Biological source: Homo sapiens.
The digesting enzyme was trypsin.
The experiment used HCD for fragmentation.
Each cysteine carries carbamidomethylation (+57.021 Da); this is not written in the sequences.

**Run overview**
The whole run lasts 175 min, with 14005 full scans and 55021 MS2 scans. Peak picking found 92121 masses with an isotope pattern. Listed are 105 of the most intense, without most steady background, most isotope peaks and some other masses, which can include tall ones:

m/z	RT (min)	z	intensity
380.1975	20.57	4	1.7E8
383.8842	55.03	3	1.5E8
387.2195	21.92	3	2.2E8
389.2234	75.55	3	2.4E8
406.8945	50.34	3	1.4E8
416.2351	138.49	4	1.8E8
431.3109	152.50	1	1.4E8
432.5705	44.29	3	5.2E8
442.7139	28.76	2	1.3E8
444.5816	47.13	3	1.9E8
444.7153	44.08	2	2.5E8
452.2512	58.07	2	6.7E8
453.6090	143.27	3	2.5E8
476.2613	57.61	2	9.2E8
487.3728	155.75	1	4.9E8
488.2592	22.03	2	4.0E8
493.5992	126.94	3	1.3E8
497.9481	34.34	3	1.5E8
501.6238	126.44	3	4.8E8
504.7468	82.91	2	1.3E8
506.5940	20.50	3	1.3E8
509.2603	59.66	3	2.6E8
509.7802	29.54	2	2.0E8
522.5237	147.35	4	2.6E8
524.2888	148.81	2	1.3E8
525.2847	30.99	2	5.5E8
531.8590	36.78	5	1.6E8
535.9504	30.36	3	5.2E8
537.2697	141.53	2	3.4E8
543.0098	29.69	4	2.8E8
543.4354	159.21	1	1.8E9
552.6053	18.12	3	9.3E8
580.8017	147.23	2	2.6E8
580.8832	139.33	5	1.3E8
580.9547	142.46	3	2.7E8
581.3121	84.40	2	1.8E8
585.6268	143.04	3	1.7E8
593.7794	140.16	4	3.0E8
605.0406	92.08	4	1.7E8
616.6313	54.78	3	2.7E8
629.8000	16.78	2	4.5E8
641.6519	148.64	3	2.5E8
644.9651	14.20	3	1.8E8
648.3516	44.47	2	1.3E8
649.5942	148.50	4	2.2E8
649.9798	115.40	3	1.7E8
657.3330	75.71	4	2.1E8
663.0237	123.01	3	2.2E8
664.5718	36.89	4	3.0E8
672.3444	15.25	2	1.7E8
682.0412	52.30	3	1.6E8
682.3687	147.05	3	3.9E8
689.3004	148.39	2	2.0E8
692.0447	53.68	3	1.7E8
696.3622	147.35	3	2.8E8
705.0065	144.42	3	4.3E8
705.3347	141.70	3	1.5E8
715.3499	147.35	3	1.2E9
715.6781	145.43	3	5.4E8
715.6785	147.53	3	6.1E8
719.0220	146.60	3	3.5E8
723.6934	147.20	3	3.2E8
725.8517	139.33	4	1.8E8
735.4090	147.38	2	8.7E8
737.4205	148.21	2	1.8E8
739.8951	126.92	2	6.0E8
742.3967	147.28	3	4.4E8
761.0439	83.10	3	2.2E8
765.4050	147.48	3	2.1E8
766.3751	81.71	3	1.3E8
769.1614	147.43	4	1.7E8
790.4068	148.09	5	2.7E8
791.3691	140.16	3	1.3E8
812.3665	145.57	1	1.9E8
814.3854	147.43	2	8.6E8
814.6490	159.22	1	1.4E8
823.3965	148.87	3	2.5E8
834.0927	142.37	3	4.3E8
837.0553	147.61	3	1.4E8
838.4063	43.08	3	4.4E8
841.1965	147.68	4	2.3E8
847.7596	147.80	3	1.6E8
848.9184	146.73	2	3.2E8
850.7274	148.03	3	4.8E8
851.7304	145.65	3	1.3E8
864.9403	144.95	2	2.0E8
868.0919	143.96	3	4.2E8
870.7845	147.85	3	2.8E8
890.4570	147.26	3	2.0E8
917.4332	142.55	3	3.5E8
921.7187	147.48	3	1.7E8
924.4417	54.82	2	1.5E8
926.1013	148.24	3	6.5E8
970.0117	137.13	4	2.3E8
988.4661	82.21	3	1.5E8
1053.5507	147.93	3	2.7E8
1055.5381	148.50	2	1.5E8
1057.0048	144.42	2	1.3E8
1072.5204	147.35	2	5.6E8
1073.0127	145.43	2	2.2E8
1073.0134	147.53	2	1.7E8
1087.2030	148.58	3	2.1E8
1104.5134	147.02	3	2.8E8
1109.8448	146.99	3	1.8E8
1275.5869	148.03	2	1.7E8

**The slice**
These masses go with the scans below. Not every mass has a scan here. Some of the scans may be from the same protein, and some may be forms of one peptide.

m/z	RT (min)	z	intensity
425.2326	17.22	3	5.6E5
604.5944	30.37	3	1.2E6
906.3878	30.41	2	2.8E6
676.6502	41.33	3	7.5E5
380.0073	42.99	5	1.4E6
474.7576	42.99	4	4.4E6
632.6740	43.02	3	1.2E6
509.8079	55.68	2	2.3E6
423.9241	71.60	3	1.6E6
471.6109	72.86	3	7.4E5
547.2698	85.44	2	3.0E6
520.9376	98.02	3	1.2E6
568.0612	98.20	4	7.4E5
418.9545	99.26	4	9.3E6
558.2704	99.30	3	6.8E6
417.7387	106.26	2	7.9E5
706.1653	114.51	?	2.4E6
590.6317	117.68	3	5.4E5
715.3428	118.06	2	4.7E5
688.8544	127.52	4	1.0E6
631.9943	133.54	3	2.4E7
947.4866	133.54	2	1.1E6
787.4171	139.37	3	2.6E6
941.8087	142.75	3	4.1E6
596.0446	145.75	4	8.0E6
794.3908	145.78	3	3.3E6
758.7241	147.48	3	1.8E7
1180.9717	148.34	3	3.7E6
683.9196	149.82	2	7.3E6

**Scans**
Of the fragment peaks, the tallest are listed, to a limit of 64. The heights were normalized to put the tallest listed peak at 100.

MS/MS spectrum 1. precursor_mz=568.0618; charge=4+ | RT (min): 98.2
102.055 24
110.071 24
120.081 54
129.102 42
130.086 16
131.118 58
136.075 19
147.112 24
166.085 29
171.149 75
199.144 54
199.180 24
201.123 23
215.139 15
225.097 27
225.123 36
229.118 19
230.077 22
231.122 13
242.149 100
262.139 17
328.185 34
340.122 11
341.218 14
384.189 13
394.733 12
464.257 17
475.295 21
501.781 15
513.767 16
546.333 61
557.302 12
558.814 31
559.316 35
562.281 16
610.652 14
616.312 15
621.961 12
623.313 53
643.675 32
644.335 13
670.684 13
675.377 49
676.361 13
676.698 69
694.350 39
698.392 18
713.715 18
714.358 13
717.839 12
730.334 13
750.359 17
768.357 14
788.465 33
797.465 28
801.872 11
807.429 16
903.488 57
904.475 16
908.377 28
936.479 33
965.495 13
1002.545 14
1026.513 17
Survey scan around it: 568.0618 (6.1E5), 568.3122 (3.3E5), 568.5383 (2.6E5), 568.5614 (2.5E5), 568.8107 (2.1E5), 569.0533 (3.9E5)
Ranked matches:
1. LQVVGRAGTGVDNVDLEAATRK, probability 0.99
From: D-3-phosphoglycerate dehydrogenase (PHGDH, O43175)
Peak annotations:
imm E: 102.055
y1-H2O: 129.102
y1-NH3: 130.086
y1: 147.112
b2-NH3: 225.123
b2: 242.149
internal VDL: 328.185
b3: 341.218
y7 2+: 394.733
y4: 475.295
y9 2+: 501.781
y5: 546.333
y18 3+: 610.652
y11 2+: 616.312
y19 3+: 643.675
y6: 675.377
y20 3+: 676.698
y7: 788.465
y8: 903.488

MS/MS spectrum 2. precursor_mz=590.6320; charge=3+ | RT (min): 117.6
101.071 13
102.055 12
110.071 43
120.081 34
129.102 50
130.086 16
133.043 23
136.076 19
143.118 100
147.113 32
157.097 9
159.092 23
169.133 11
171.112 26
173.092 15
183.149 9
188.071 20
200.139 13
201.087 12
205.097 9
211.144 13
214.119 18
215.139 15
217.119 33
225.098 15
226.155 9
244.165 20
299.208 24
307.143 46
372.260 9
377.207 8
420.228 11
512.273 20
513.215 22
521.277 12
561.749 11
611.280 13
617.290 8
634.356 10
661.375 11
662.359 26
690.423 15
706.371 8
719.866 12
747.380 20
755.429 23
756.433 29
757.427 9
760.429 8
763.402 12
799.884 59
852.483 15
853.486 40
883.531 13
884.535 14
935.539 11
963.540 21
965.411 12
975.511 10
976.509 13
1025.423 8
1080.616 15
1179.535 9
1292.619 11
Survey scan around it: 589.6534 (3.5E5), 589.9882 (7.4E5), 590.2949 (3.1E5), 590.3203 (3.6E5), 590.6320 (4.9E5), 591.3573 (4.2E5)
Ranked matches:
1. AVCDYRQIEITICK with an M+1 precursor, probability 0.99
From: Microtubule-actin cross-linking factor 1, isoforms 1/2/3/4/5 (MACF1, Q9UPN3)
Peak annotations:
imm Q: 101.071
imm E: 102.055
y1-H2O: 129.102
y1-NH3: 130.086
imm C(cam): 133.043
imm Y: 136.076
a2: 143.118
y1: 147.113
b2: 171.112
y2: 307.143
y3: 420.228
y4: 521.277
y5: 634.356
y10 2+: 662.359
y11 2+: 719.866
y6: 763.402
y12 2+: 799.884

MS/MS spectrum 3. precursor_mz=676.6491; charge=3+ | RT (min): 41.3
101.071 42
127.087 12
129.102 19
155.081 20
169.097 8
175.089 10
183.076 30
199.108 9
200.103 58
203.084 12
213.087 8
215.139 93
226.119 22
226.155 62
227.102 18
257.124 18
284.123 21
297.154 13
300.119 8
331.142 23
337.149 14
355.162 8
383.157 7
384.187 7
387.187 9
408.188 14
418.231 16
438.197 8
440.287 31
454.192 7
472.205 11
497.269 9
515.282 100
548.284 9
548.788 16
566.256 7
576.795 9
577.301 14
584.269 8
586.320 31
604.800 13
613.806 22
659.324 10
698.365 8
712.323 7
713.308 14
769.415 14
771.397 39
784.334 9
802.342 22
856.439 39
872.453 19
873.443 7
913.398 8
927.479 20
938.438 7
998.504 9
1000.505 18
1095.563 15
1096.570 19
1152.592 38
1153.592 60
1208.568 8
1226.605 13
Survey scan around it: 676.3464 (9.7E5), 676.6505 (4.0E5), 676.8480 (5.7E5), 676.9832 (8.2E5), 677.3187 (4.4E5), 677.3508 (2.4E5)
Ranked matches:
1. MAQPDSTAPEGATGQAPPSSK, probability 0.90
From: CaM kinase-like vesicle-associated protein (CAMKV, Q8NCB2)
Peak annotations:
imm Q: 101.071
y1-H2O: 129.102
a2: 175.089
b2: 203.084
internal GQA: 257.124
internal PEG: 284.123
internal AQP: 297.154
internal PDS: 300.119
b3: 331.142
internal APEG: 355.162
y4: 418.231
internal PDSTA: 472.205
y5-H2O: 497.269
y5: 515.282
y6: 586.320
y13-H2O 2+: 604.800
y13 2+: 613.806
y8: 771.397
b8-H2O: 784.334
b8: 802.342
y9: 872.453
y11: 1000.505
y13: 1226.605

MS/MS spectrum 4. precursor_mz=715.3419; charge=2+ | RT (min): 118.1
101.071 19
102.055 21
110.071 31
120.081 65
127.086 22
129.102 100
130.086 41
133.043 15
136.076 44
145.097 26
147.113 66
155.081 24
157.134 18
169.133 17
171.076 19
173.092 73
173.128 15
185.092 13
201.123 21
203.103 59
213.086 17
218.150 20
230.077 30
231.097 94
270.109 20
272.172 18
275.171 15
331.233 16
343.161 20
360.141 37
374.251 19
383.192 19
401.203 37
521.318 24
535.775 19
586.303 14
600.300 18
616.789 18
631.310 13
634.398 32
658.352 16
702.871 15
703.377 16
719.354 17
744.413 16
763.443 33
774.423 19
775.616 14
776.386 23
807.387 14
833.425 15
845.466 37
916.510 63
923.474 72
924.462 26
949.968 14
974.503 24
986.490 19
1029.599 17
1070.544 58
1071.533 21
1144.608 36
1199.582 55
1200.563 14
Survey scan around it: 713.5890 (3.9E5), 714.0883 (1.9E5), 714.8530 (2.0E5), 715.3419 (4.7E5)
Ranked matches:
1. TEEFCEIFRAK, probability 0.99
From: CaM kinase-like vesicle-associated protein (CAMKV, Q8NCB2)
Peak annotations:
imm E: 102.055
imm F: 120.081
y1-H2O: 129.102
y1-NH3: 130.086
imm C(cam): 133.043
y1: 147.113
y2-NH3: 201.123
a2: 203.103
b2-H2O: 213.086
y2: 218.150
b2: 231.097
b3: 360.141
y3: 374.251
y4: 521.318
y8 2+: 535.775
y9 2+: 600.300
y5: 634.398
y6: 763.443
y7: 923.474
y8: 1070.544
y9: 1199.582

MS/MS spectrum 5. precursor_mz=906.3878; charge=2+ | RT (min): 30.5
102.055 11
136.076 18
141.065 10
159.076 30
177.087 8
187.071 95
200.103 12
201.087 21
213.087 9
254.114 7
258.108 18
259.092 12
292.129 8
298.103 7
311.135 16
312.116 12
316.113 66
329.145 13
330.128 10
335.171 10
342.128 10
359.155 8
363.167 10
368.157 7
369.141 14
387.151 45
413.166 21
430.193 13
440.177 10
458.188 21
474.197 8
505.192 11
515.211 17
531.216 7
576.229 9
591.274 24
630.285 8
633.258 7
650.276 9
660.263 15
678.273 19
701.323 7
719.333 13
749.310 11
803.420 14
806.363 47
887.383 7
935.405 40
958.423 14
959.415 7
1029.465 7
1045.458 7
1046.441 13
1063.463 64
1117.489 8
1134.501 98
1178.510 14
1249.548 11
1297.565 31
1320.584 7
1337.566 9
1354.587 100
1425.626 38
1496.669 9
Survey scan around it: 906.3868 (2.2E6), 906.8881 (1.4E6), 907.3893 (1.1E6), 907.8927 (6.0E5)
Ranked matches:
1. GEEAAGYAQESQREEAS, probability 0.99
From: CaM kinase-like vesicle-associated protein (CAMKV, Q8NCB2)
Peak annotations:
imm E: 102.055
imm Y: 136.076
a2: 159.076
y2: 177.087
b2: 187.071
internal AQ: 200.103
internal EA: 201.087
internal QE: 258.108
internal EE: 259.092
internal AGY: 292.129
b3-H2O: 298.103
internal AQE-H2O: 311.135
internal EEA-H2O: 312.116
b3: 316.113
internal AQE: 329.145
internal EEA: 330.128
a4: 359.155
internal YAQ: 363.167
b4-H2O: 369.141
b4: 387.151
a5: 430.193
b5-H2O: 440.177
b5: 458.188
b6: 515.211
y5: 591.274
a7: 650.276
b7-H2O: 660.263
b7: 678.273
y6-H2O: 701.323
y6: 719.333
b8: 749.310
y7: 806.363
y8: 935.405
y9-H2O: 1045.458
y9-NH3: 1046.441
y9: 1063.463
y10: 1134.501
y11: 1297.565
y12-NH3: 1337.566
y12: 1354.587
y13: 1425.626
y14: 1496.669

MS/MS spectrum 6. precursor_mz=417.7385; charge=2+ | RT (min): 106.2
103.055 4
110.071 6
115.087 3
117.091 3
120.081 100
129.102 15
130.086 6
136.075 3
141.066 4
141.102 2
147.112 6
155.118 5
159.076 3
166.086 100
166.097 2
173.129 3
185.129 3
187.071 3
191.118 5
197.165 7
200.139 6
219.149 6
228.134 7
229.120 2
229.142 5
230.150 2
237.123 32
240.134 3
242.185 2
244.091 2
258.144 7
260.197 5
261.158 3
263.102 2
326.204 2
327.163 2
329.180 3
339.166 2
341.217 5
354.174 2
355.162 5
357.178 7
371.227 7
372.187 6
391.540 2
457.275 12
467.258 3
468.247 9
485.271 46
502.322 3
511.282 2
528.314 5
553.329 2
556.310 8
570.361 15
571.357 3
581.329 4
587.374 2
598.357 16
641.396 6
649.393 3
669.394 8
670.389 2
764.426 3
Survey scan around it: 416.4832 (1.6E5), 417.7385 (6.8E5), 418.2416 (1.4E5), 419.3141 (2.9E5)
Ranked matches:
1. KENIIAF, probability 0.95
From: Solute carrier family 12 member 2 (SLC12A2, P55011)
Peak annotations:
imm F: 120.081
y1: 166.086
internal IA: 185.129
internal NI-CO: 200.139
internal NI: 228.134
a2: 230.150
y2: 237.123
b2-H2O: 240.134
internal EN: 244.091
b2: 258.144
internal ENI-H2O: 339.166
internal NII: 341.217
b3-H2O: 354.174
b3-NH3: 355.162
internal ENI: 357.178
b3: 372.187
a4: 457.275
b4-H2O: 467.258
b4-NH3: 468.247
b4: 485.271
a5: 570.361
b5-NH3: 581.329
b5: 598.357
a6: 641.396
b6: 669.394

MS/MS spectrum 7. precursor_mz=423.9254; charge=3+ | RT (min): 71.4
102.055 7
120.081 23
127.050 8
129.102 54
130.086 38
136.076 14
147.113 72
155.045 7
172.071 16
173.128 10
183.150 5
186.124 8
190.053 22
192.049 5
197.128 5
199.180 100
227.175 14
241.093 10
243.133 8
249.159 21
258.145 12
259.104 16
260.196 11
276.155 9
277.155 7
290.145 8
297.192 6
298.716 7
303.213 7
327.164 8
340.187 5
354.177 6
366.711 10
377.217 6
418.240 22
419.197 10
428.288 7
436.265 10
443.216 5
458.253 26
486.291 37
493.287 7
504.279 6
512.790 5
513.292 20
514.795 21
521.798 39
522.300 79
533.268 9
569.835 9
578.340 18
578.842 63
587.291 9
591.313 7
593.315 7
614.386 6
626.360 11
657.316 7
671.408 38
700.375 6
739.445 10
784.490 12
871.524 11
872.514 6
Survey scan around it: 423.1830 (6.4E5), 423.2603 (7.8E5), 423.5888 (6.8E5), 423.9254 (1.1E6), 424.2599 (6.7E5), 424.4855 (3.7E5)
Ranked matches:
1. LLQRLLDDRK, probability 0.98
From: Microtubule-actin cross-linking factor 1, isoforms 1/2/3/4/5 (MACF1, Q9UPN3) (or a close relative)
Peak annotations:
y1-H2O: 129.102
y1-NH3: 130.086
y1: 147.113
a2: 199.180
b2: 227.175
y2: 303.213
y3: 418.240
y8-H2O 2+: 513.292
y8 2+: 522.300
y4: 533.268
y9-H2O 2+: 569.835
y9 2+: 578.842
Probable co-eluting peptide: LIGNSLGKPLEK, 3+, precursor 423.59. Ions: y2 276.155, y4 486.291, y5 614.386, y6 671.408, y7 784.490, y8 871.524

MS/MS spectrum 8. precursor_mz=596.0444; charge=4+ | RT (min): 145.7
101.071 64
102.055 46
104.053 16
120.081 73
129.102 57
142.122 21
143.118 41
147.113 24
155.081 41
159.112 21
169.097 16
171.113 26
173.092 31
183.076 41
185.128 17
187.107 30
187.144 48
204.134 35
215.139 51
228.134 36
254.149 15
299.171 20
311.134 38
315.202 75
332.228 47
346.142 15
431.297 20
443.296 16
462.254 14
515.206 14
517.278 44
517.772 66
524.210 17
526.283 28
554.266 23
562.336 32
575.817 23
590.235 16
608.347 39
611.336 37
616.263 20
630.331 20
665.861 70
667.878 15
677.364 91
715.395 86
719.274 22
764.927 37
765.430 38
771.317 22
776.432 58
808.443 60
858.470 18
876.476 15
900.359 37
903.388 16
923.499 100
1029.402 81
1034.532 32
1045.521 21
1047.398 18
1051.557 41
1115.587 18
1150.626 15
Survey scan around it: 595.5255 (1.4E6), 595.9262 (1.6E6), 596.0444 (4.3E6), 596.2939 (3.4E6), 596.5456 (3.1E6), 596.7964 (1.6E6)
Ranked matches:
1. EAQSRCGEEIAVQFVDMVKGK, probability 0.99
From: D-3-phosphoglycerate dehydrogenase (PHGDH, O43175)
Peak annotations:
imm Q: 101.071
a1: 102.055
imm M: 104.053
imm F: 120.081
y1-H2O: 129.102
internal AV-CO: 143.118
y1: 147.113
internal AV: 171.113
a2: 173.092
b2-H2O: 183.076
internal IA: 185.128
y2-NH3: 187.107
y2: 204.134
internal VQ: 228.134
internal AVQ: 299.171
b3-H2O: 311.134
y3-NH3: 315.202
y3: 332.228
internal VDM: 346.142
y4: 431.297
y8 2+: 462.254
b9-H2O 2+: 515.206
y9-H2O 2+: 517.278
y9-NH3 2+: 517.772
b9 2+: 524.210
y9 2+: 526.283
b5-H2O: 554.266
y5: 562.336
y10 2+: 575.817
y11 2+: 611.336
y12 2+: 667.878
y6: 677.364
b7-H2O: 771.317
y7: 776.432
b8-H2O: 900.359
y8: 923.499
b9-H2O: 1029.402
y9-NH3: 1034.532
y9: 1051.557
y10: 1150.626

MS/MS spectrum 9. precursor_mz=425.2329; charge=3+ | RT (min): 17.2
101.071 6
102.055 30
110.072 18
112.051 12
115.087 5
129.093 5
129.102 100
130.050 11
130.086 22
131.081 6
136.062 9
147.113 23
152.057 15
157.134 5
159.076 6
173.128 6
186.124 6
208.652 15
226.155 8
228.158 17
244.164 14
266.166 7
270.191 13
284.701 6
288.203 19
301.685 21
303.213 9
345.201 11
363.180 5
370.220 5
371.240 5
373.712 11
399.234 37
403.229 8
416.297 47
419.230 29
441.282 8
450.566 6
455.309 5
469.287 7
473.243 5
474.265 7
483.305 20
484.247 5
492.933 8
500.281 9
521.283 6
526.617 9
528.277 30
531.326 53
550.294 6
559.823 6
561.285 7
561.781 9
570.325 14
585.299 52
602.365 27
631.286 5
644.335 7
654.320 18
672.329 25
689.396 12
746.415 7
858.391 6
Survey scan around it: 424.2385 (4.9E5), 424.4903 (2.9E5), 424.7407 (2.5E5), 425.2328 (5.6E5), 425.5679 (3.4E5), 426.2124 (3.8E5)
Ranked matches:
1. RIEEGSADLRK, probability 0.99
From: Rho GTPase-activating protein 22 (ARHGAP22, Q7Z5H3)
Peak annotations:
imm E: 102.055
y1-H2O: 129.102
y1-NH3: 130.086
internal SA-CO: 131.081
y1: 147.113
internal SA: 159.076
y3 2+: 208.652
y4 2+: 266.166
b2: 270.191
y5 2+: 301.685
y2: 303.213
y6 2+: 345.201
b7-H2O 2+: 363.180
a3: 371.240
y7 2+: 373.712
b3: 399.234
y3: 416.297
p-H2O 3+: 419.230
a4: 500.281
b4: 528.277
y4: 531.326
y10-H2O 2+: 550.294
b5: 585.299
y5: 602.365
a6: 644.335
b6-H2O: 654.320
b6: 672.329
y6: 689.396
y7: 746.415
b8: 858.391

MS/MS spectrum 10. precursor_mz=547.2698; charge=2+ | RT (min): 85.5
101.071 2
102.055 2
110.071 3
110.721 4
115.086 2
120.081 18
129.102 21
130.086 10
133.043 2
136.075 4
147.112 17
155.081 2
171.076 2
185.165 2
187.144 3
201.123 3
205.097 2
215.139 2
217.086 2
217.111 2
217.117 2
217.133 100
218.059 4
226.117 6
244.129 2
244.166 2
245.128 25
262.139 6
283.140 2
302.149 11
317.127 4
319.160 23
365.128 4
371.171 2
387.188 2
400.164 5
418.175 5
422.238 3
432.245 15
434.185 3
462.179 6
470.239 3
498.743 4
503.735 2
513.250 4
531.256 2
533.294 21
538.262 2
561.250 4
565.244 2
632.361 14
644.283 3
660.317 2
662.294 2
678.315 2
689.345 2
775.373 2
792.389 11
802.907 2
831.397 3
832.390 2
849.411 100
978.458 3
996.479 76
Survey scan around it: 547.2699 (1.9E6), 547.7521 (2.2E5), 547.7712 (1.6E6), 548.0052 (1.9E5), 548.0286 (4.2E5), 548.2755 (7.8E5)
Ranked matches:
1. PFGCVTLGDK, probability 0.99
From: CaM kinase-like vesicle-associated protein (CAMKV, Q8NCB2)
Peak annotations:
imm F: 120.081
y1-H2O: 129.102
y1-NH3: 130.086
imm C(cam): 133.043
y1: 147.112
internal TL-CO: 187.144
internal VT: 201.123
internal FG: 205.097
internal TL: 215.139
a2: 217.133
internal GC: 218.059
y2-H2O: 244.129
b2: 245.128
y2: 262.139
b3: 302.149
internal GCV: 317.127
y3: 319.160
internal FGC: 365.128
internal TLGD: 387.188
internal GCVT: 418.175
y4: 432.245
a4: 434.185
b4: 462.179
y9 2+: 498.743
y5: 533.294
p-H2O 2+: 538.262
b5: 561.250
y6: 632.361
b6-H2O: 644.283
b6: 662.294
b7: 775.373
y7: 792.389
y8-H2O: 831.397
y8: 849.411
y9: 996.479

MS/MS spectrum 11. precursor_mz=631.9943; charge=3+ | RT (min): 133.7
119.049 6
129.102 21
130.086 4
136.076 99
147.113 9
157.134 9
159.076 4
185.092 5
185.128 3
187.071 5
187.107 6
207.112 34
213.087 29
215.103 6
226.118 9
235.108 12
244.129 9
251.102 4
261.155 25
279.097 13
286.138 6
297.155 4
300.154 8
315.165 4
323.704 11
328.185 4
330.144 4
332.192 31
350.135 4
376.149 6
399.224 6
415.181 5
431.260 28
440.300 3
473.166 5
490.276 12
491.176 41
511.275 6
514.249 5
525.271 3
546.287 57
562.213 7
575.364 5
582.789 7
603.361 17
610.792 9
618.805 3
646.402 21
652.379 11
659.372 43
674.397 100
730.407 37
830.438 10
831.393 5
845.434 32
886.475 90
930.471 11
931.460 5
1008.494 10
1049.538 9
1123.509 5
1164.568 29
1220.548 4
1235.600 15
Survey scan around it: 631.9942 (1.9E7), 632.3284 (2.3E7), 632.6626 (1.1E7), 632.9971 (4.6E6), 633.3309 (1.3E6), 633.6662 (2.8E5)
Ranked matches:
1. AYVRLAPDYDALDVANK, probability 0.99
From: Large ribosomal subunit protein uL23 (RPL23A, P62750)
Peak annotations:
y1-H2O: 129.102
y1-NH3: 130.086
imm Y: 136.076
y1: 147.113
internal LA-CO: 157.134
internal DA-CO: 159.076
internal PD-CO: 185.092
internal LA: 185.128
internal DA: 187.071
internal DV-CO: 187.107
a2: 207.112
internal PD: 213.087
internal DV: 215.103
b2: 235.108
y2-NH3: 244.129
internal DY-CO: 251.102
y2: 261.155
internal DY: 279.097
internal DVA: 286.138
internal DAL: 300.154
y3-NH3: 315.165
internal LDV: 328.185
y3: 332.192
internal YDA: 350.135
internal PDY: 376.149
internal ALDV: 399.224
internal DALD: 415.181
y4: 431.260
internal VRLA: 440.300
b4: 490.276
internal PDYD: 491.176
b9 2+: 525.271
y5: 546.287
internal PDYDA: 562.213
a5: 575.364
b10 2+: 582.789
b5: 603.361
y11 2+: 610.792
a6: 646.402
y6: 659.372
b6: 674.397
y7: 730.407
y15 2+: 830.438
y8: 845.434
b8: 886.475
y9: 1008.494
b9: 1049.538
b10: 1164.568
b11: 1235.600

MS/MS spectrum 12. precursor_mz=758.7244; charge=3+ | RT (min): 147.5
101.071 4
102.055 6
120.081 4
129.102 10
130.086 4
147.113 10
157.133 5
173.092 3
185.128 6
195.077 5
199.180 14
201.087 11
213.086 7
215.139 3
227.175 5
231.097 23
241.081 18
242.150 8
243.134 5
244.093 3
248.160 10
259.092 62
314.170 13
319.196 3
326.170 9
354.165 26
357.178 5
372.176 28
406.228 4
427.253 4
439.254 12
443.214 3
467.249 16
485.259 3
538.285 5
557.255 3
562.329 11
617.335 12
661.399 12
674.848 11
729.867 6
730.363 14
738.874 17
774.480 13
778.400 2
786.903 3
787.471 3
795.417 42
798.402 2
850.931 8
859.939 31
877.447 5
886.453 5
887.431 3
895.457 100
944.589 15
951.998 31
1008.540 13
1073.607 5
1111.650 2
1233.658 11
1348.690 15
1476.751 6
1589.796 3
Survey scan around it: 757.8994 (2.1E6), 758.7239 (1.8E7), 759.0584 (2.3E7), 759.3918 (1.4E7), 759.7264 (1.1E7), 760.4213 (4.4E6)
Ranked matches:
1. EELIAELQDCEGLIVRSATK, probability 0.99
From: D-3-phosphoglycerate dehydrogenase (PHGDH, O43175)
Peak annotations:
imm Q: 101.071
a1: 102.055
y1-H2O: 129.102
y1-NH3: 130.086
y1: 147.113
internal IA-CO: 157.133
internal AT: 173.092
internal IA: 185.128
internal LI-CO: 199.180
internal AE: 201.087
internal EL-CO: 215.139
internal LI: 227.175
a2: 231.097
b2-H2O: 241.081
internal LQ: 242.150
internal EL: 243.134
internal QD: 244.093
y2: 248.160
b2: 259.092
internal IAE: 314.170
y3: 319.196
b3-H2O: 354.165
internal LQD: 357.178
b3: 372.176
y4: 406.228
internal ELIA: 427.253
b4-H2O: 467.249
b4: 485.259
b5-H2O: 538.285
y5: 562.329
y11 2+: 617.335
y6: 661.399
y12 2+: 674.848
y13-H2O 2+: 729.867
y13-NH3 2+: 730.363
y13 2+: 738.874
y7: 774.480
y14-NH3 2+: 786.903
y14 2+: 795.417
y15-H2O 2+: 850.931
y15 2+: 859.939
y16-H2O 2+: 886.453
y16 2+: 895.457
y9: 944.589
y17 2+: 951.998
y18 2+: 1008.540
y11: 1233.658
y12: 1348.690
y13: 1476.751

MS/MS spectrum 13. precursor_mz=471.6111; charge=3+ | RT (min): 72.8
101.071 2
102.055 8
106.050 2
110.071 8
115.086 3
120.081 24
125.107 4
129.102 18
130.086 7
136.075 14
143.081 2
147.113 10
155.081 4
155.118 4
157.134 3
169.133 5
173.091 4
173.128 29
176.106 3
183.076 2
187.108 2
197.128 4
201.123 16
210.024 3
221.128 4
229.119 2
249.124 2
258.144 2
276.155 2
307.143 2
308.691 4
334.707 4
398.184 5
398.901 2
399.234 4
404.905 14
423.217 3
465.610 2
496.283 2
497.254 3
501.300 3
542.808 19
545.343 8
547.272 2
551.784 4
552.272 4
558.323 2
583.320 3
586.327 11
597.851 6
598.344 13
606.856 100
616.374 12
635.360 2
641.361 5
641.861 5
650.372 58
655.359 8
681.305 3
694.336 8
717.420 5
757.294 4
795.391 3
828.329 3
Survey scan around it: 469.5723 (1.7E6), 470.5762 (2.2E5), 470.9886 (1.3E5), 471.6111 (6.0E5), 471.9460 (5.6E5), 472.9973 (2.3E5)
Ranked matches:
1. LSPRELTALREK, probability 0.99
From: Microtubule-actin cross-linking factor 1, isoforms 1/2/3/4/5 (MACF1, Q9UPN3)
Peak annotations:
imm E: 102.055
y1-H2O: 129.102
y1-NH3: 130.086
y1: 147.113
internal TA-H2O: 155.081
internal TA: 173.091
a2: 173.128
b2: 201.123
y2-H2O: 258.144
y2: 276.155
y5 2+: 308.691
b7 2+: 399.234
y10 3+: 404.905
p-H2O 3+: 465.610
internal PREL: 496.283
y4: 545.343
y9 2+: 558.323
b5: 583.320
y10-H2O 2+: 597.851
y10-NH3 2+: 598.344
y10 2+: 606.856
y5: 616.374
y11-H2O 2+: 641.361
y11-NH3 2+: 641.861
y11 2+: 650.372
y6: 717.420

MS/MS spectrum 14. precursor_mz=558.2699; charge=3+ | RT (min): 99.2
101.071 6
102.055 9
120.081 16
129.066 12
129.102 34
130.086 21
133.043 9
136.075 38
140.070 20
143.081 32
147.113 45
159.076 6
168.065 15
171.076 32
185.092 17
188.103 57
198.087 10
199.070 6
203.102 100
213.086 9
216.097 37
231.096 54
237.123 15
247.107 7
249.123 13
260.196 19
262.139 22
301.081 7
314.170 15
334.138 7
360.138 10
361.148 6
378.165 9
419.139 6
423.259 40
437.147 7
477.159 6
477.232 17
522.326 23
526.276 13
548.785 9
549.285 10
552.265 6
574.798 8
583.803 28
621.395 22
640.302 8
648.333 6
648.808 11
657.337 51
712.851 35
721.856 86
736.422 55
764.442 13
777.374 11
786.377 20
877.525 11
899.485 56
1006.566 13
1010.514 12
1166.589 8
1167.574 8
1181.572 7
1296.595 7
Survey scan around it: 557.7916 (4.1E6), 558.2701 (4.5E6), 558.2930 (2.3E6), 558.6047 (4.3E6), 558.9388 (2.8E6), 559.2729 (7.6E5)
Compared with scan 4, this peptide measures about 243.12 Da heavier. Shared peaks include scan 4's b2, b3 and y1. Shifted by that mass, divided by the ion's charge: scan 4's y4 to 764.442 (y6 here), y5 to 877.525 (y7 here), y6 to 1006.566 (y8 here), y7 to 1166.589 (y9 here), y8 2+ to 657.337 (y10 2+ here).
Ranked matches:
1. TEEFCEIFRAKDK, probability 0.99
From: CaM kinase-like vesicle-associated protein (CAMKV, Q8NCB2)
Peak annotations:
imm E: 102.055
imm F: 120.081
y1-H2O: 129.102
y1-NH3: 130.086
imm C(cam): 133.043
y1: 147.113
a2: 203.102
b2-H2O: 213.086
b2: 231.096
y2: 262.139
b3: 360.138
internal EFC-H2O: 419.139
internal EFC: 437.147
p-H2O 3+: 552.265
y9-H2O 2+: 574.798
y9 2+: 583.803
y10-H2O 2+: 648.333
y10 2+: 657.337
y11-H2O 2+: 712.851
y11 2+: 721.856
y6: 764.442
y12-H2O 2+: 777.374
y12 2+: 786.377
y7: 877.525
y8: 1006.566
y9: 1166.589
Probable co-eluting peptide: NTYDVVYLK, 2+, precursor 557.79. Ions: b2 216.097, y2 260.196, y3 423.259, y4 522.326, y5 621.395, y6 736.422, y7 899.485

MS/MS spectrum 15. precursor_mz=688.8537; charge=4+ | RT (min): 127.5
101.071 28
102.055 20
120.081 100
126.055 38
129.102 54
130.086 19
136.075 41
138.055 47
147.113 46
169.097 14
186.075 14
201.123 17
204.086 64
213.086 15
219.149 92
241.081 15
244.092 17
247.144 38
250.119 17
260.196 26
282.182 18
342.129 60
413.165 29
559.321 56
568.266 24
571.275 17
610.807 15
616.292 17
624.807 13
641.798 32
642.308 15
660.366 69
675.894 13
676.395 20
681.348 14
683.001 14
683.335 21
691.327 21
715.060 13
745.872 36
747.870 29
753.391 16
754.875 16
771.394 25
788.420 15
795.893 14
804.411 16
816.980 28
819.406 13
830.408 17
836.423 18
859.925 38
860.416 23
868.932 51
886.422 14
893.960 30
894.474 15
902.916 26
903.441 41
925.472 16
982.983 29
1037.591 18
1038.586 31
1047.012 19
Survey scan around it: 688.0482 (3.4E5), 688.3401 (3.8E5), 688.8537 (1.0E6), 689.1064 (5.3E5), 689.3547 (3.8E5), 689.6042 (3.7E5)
Ranked matches:
1. VFANEVNAHRDQIIELDQTGNQLK, probability 0.90
From: Microtubule-actin cross-linking factor 1, isoforms 1/2/3/4/5 (MACF1, Q9UPN3)
Peak annotations:
imm Q: 101.071
imm E: 102.055
imm F: 120.081
y1-H2O: 129.102
y1-NH3: 130.086
y1: 147.113
a2: 219.149
internal NE: 244.092
b2: 247.144
y2: 260.196
y5: 559.321
b6-H2O: 642.308
y6: 660.366
b12 2+: 691.327
b13 2+: 747.870
y7-NH3: 771.394
y7: 788.420
b14-NH3 2+: 795.893
b14 2+: 804.411
b15-H2O 2+: 859.925
b15-NH3 2+: 860.416
b15 2+: 868.932
y8-NH3: 886.422
y8: 903.441
b16 2+: 925.472
b17 2+: 982.983
b18 2+: 1047.012

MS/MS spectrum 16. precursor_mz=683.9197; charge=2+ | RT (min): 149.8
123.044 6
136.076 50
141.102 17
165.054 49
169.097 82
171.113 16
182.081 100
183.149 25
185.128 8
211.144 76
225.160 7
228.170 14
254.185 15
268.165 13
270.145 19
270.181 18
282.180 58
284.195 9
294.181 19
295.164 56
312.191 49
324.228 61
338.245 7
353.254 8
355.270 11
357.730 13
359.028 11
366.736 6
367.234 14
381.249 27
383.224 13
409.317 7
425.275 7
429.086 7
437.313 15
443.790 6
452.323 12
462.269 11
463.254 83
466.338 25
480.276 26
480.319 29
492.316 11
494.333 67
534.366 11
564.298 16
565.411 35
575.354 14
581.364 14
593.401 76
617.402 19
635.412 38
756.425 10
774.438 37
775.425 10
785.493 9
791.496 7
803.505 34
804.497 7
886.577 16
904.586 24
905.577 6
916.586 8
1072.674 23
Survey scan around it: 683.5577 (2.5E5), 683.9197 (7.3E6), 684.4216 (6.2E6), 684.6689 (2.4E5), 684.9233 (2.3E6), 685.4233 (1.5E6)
Ranked matches:
1. LGVPLLPLTPAIY, probability 0.99
From: Malonate--CoA ligase ACSF3, mitochondrial (ACSF3, Q4G176)
Peak annotations:
imm Y: 136.076
b2: 171.113
y1: 182.081
internal TPA: 270.145
b3: 270.181
internal PAI: 282.180
internal PLT-H2O: 294.181
y2: 295.164
internal PLT: 312.191
internal PLL: 324.228
b4: 367.234
internal LPLT: 425.275
internal LLPL: 437.313
a5: 452.323
y4: 463.254
b5: 480.319
internal PLLPL: 534.366
y5: 564.298
a6: 565.411
b6: 593.401
internal PLLPLT: 635.412
y7-H2O: 756.425
y7: 774.438
b9-H2O: 886.577
b9: 904.586
b11: 1072.674

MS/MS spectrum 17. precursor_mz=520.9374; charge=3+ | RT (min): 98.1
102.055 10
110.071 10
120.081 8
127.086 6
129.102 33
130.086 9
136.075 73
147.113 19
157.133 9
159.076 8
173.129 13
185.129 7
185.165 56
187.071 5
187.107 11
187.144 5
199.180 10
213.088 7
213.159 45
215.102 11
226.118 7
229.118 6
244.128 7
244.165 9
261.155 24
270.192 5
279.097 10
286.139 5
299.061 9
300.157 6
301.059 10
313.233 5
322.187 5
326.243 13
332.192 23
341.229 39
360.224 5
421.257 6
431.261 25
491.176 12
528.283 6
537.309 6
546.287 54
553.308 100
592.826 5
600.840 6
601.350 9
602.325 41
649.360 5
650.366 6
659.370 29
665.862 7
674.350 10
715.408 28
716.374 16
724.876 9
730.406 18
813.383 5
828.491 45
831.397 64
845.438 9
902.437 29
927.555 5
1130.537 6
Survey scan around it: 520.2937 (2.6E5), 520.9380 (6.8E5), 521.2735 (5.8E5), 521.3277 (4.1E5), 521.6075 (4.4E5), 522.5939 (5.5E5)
Compared with scan 11, this peptide measures about 333.17 Da lighter. The peaks in common include scan 11's y1, y2, y3, y4, y5, y6, y7 and y8. Moved by the same mass: that scan's b5 to 270.192 (b2 here), b6 to 341.229 (b3 here), b8 to 553.308 (b5 here), b9 to 716.374 (b6 here), b10 to 831.397 (b7 here).
Ranked matches:
1. RLAPDYDALDVANK, probability 0.99
From: Large ribosomal subunit protein uL23 (RPL23A, P62750)
Peak annotations:
b2-NH3 2+: 127.086
y1-H2O: 129.102
y1-NH3: 130.086
imm Y: 136.075
y1: 147.113
internal LA-CO: 157.133
internal DA-CO: 159.076
internal LA: 185.129
internal DA: 187.071
internal DV-CO: 187.107
internal PD: 213.088
internal DV: 215.102
internal LD: 229.118
y2-NH3: 244.128
y2: 261.155
b2: 270.192
internal DY: 279.097
internal DVA: 286.139
internal DAL: 300.157
a3: 313.233
y3: 332.192
b3: 341.229
b4-NH3: 421.257
y4: 431.261
internal PDYD: 491.176
y5: 546.287
b5: 553.308
y6: 659.370
b6: 716.374
y7: 730.406
b7-H2O: 813.383
b7: 831.397
y8: 845.438
b8: 902.437
b10: 1130.537

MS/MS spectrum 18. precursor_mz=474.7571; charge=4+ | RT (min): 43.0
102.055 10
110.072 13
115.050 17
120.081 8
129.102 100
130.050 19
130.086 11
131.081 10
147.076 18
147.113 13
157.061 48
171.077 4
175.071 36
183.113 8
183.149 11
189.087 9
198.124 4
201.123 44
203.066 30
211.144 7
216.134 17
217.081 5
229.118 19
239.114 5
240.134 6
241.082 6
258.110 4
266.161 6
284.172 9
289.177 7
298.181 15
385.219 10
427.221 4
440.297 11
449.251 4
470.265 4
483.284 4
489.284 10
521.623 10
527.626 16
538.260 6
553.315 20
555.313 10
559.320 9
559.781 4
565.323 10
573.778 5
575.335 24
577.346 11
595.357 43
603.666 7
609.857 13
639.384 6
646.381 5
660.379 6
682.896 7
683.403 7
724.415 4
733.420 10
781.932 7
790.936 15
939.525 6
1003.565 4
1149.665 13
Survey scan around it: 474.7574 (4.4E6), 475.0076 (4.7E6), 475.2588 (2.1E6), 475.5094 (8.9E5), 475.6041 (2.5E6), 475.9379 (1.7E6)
Ranked matches:
1. SDLDTSKPLSEKPITHK, probability 0.99
From: Solute carrier family 12 member 2 (SLC12A2, P55011)
Peak annotations:
imm E: 102.055
imm H: 110.072
y1-H2O: 129.102
y1-NH3: 130.086
y1: 147.113
a2: 175.071
b2: 203.066
y2-H2O: 266.161
y2: 284.172
y5-H2O 2+: 289.177
y5 2+: 298.181
y3: 385.219
internal PLSE: 427.221
internal PITH: 449.251
y8 2+: 470.265
y13 3+: 489.284
y14 3+: 527.626
internal PLSEK: 555.313
y15 3+: 565.323
y10 2+: 575.335
y5-H2O: 577.346
y5: 595.357
y16 3+: 603.666
y11 2+: 639.384
y12 2+: 682.896
y12 2+ 13C: 683.403
y13-H2O 2+: 724.415
y13 2+: 733.420
y14-H2O 2+: 781.932
y14 2+: 790.936
y8: 939.525
y10: 1149.665

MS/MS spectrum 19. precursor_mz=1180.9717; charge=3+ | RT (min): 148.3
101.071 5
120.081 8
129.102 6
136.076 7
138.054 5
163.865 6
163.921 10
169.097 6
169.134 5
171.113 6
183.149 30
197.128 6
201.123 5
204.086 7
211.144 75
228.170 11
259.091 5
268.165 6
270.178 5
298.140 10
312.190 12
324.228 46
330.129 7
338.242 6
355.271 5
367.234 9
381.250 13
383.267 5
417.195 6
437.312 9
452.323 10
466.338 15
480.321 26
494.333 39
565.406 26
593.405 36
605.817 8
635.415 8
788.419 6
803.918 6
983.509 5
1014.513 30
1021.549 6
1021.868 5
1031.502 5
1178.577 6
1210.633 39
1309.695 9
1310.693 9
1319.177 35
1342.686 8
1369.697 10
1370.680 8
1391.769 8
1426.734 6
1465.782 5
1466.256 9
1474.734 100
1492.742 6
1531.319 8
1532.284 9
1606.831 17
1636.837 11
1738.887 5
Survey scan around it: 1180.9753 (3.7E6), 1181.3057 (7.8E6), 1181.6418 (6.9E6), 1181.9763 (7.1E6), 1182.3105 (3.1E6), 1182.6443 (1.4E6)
Compared with scan 16, this peptide measures about 2174.07 Da heavier. Shared peaks include scan 16's b2, b3, b4, b5 and b6.
Ranked matches:
1. LGVPLLPLTPAIYTGAVEEPAEVPVPEQGWRNK, probability 0.90
From: Malonate--CoA ligase ACSF3, mitochondrial (ACSF3, Q4G176)
Peak annotations:
imm Q: 101.071
y1-H2O: 129.102
imm Y: 136.076
internal PA: 169.097
internal VP-CO: 169.134
b2: 171.113
internal PL-CO: 183.149
internal VP: 197.128
internal PL: 211.144
internal EE: 259.091
b3: 270.178
internal EPA: 298.140
internal PLT: 312.190
internal PLL: 324.228
b4: 367.234
internal LLPL: 437.312
a5: 452.323
b5: 480.321
a6: 565.406
b6: 593.405
y10 2+: 605.817
internal PLLPLT: 635.415
y6: 788.419
y14 2+: 803.918
y8: 1014.513
y21 2+: 1178.577
y10: 1210.633
y11: 1309.695
y11 13C: 1310.693
y24 2+: 1319.177
y25 2+: 1369.697
y27-H2O 2+: 1465.782
y27-NH3 2+: 1466.256
y27 2+: 1474.734
y13-NH3: 1492.742
y28 2+: 1531.319
y14: 1606.831

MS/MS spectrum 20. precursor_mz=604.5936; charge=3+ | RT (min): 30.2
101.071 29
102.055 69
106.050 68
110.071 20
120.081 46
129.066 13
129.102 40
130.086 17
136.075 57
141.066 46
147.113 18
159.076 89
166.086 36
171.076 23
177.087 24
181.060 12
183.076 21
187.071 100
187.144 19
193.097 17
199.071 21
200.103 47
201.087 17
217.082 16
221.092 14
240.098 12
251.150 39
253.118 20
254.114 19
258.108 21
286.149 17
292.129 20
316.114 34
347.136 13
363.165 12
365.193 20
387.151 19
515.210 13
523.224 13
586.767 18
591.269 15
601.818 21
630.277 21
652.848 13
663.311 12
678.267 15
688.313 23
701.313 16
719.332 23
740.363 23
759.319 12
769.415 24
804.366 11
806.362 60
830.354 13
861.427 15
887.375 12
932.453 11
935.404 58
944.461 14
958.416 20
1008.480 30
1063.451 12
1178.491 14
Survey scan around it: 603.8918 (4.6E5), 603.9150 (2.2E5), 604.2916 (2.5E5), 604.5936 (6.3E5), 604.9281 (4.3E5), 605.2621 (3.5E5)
Same neutral mass as scan 5, at another charge and at about the same time. The peaks in common include that scan's b4, b6, b7, y2, y5, y6, y7 and y8.
Ranked matches:
1. GEEAAGYAQESQREEAS, probability 0.99
From: CaM kinase-like vesicle-associated protein (CAMKV, Q8NCB2)
Peak annotations:
imm Q: 101.071
imm E: 102.055
y1: 106.050
imm Y: 136.075
a2: 159.076
y2: 177.087
b2: 187.071
internal AAG: 200.103
internal AGY: 292.129
b3: 316.114
internal YAQ: 363.165
b4: 387.151
b6: 515.210
y5: 591.269
b7: 678.267
y6: 719.332
y7: 806.362
y8: 935.404

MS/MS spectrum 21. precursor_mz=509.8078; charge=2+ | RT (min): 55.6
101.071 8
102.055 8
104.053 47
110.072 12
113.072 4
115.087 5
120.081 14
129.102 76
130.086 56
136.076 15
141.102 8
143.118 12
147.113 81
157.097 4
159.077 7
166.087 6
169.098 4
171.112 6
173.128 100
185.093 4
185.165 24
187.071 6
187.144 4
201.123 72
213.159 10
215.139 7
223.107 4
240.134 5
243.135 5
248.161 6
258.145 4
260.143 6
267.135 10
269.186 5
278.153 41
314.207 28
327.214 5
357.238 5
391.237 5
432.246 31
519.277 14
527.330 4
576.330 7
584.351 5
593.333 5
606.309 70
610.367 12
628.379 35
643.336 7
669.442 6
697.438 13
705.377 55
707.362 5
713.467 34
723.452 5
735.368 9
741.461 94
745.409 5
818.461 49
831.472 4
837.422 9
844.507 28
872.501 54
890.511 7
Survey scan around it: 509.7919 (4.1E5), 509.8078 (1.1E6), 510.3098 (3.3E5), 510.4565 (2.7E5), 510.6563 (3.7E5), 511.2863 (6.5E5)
Ranked matches:
1. AVRVTTLMK, probability 0.99
From: CaM kinase-like vesicle-associated protein (CAMKV, Q8NCB2)
Peak annotations:
imm M: 104.053
y1-H2O: 129.102
y1-NH3: 130.086
a2: 143.118
y1: 147.113
b2: 171.112
y2-H2O: 260.143
y2: 278.153
b3: 327.214
y3: 391.237
b5: 527.330
y5: 593.333
b6-H2O: 610.367
b6: 628.379
a7: 713.467
b7-H2O: 723.452
b7: 741.461
y7-NH3: 831.472
a8: 844.507
b8: 872.501

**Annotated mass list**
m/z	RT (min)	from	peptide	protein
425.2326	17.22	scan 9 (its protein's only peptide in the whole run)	RIEEGSADLRK	ARHGAP22 (rests on one peptide)
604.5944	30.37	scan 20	GEEAAGYAQESQREEAS	CAMKV
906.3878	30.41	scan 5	GEEAAGYAQESQREEAS	CAMKV
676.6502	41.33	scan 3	MAQPDSTAPEGATGQAPPSSK	CAMKV
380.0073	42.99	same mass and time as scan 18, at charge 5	SDLDTSKPLSEKPITHK	SLC12A2
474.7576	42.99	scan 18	SDLDTSKPLSEKPITHK	SLC12A2
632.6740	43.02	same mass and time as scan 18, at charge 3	SDLDTSKPLSEKPITHK	SLC12A2
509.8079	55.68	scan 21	AVRVTTLMK	CAMKV
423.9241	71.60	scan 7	LLQRLLDDRK	MACF1 (or a close relative)
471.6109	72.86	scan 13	LSPRELTALREK	MACF1
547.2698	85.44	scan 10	PFGCVTLGDK	CAMKV
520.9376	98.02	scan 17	RLAPDYDALDVANK	RPL23A
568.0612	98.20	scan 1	LQVVGRAGTGVDNVDLEAATRK	PHGDH
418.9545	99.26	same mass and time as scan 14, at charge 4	TEEFCEIFRAKDK	CAMKV
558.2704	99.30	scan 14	TEEFCEIFRAKDK	CAMKV
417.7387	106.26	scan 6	KENIIAF	SLC12A2
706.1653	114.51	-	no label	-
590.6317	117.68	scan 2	AVCDYRQIEITICK with an M+1 precursor	MACF1
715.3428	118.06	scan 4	TEEFCEIFRAK	CAMKV
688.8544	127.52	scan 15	VFANEVNAHRDQIIELDQTGNQLK	MACF1
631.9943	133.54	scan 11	AYVRLAPDYDALDVANK	RPL23A
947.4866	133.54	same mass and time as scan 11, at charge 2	AYVRLAPDYDALDVANK	RPL23A
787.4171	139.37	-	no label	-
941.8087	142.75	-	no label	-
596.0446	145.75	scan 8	EAQSRCGEEIAVQFVDMVKGK	PHGDH
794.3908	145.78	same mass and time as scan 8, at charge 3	EAQSRCGEEIAVQFVDMVKGK	PHGDH
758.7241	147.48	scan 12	EELIAELQDCEGLIVRSATK	PHGDH
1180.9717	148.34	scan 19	LGVPLLPLTPAIYTGAVEEPAEVPVPEQGWRNK	ACSF3
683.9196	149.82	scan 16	LGVPLLPLTPAIY	ACSF3

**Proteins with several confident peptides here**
- Scans 1, 8 and 12: 3 peptides of D-3-phosphoglycerate dehydrogenase (PHGDH, O43175). These scans cover residues 39-58, 70-91 and 290-310 of its 533 residues.
- Scans 2, 7, 13 and 15: 4 peptides of Microtubule-actin cross-linking factor 1, isoforms 1/2/3/4/5 (MACF1, Q9UPN3). These scans cover residues 875-888, 3691-3702, 5389-5398 and 6487-6510 of its 7388 residues. 1 of the peptides could also come from a close relative.
- Scans 3, 4, 5, 10, 14, 20 and 21: 6 peptides of CaM kinase-like vesicle-associated protein (CAMKV, Q8NCB2). These scans cover residues 2-11, 32-44, 316-324 and 464-501 of its 501 residues.
- Scans 6 and 18: 2 peptides of Solute carrier family 12 member 2 (SLC12A2, P55011). These scans cover residues 960-976 and 1098-1104 of its 1212 residues.
- Scans 11 and 17: 2 peptides of Large ribosomal subunit protein uL23 (RPL23A, P62750). These scans cover residues 136-152 of its 156 residues.
- Scans 16 and 19: 2 peptides of Malonate--CoA ligase ACSF3, mitochondrial (ACSF3, Q4G176). These scans cover residues 163-195 of its 576 residues.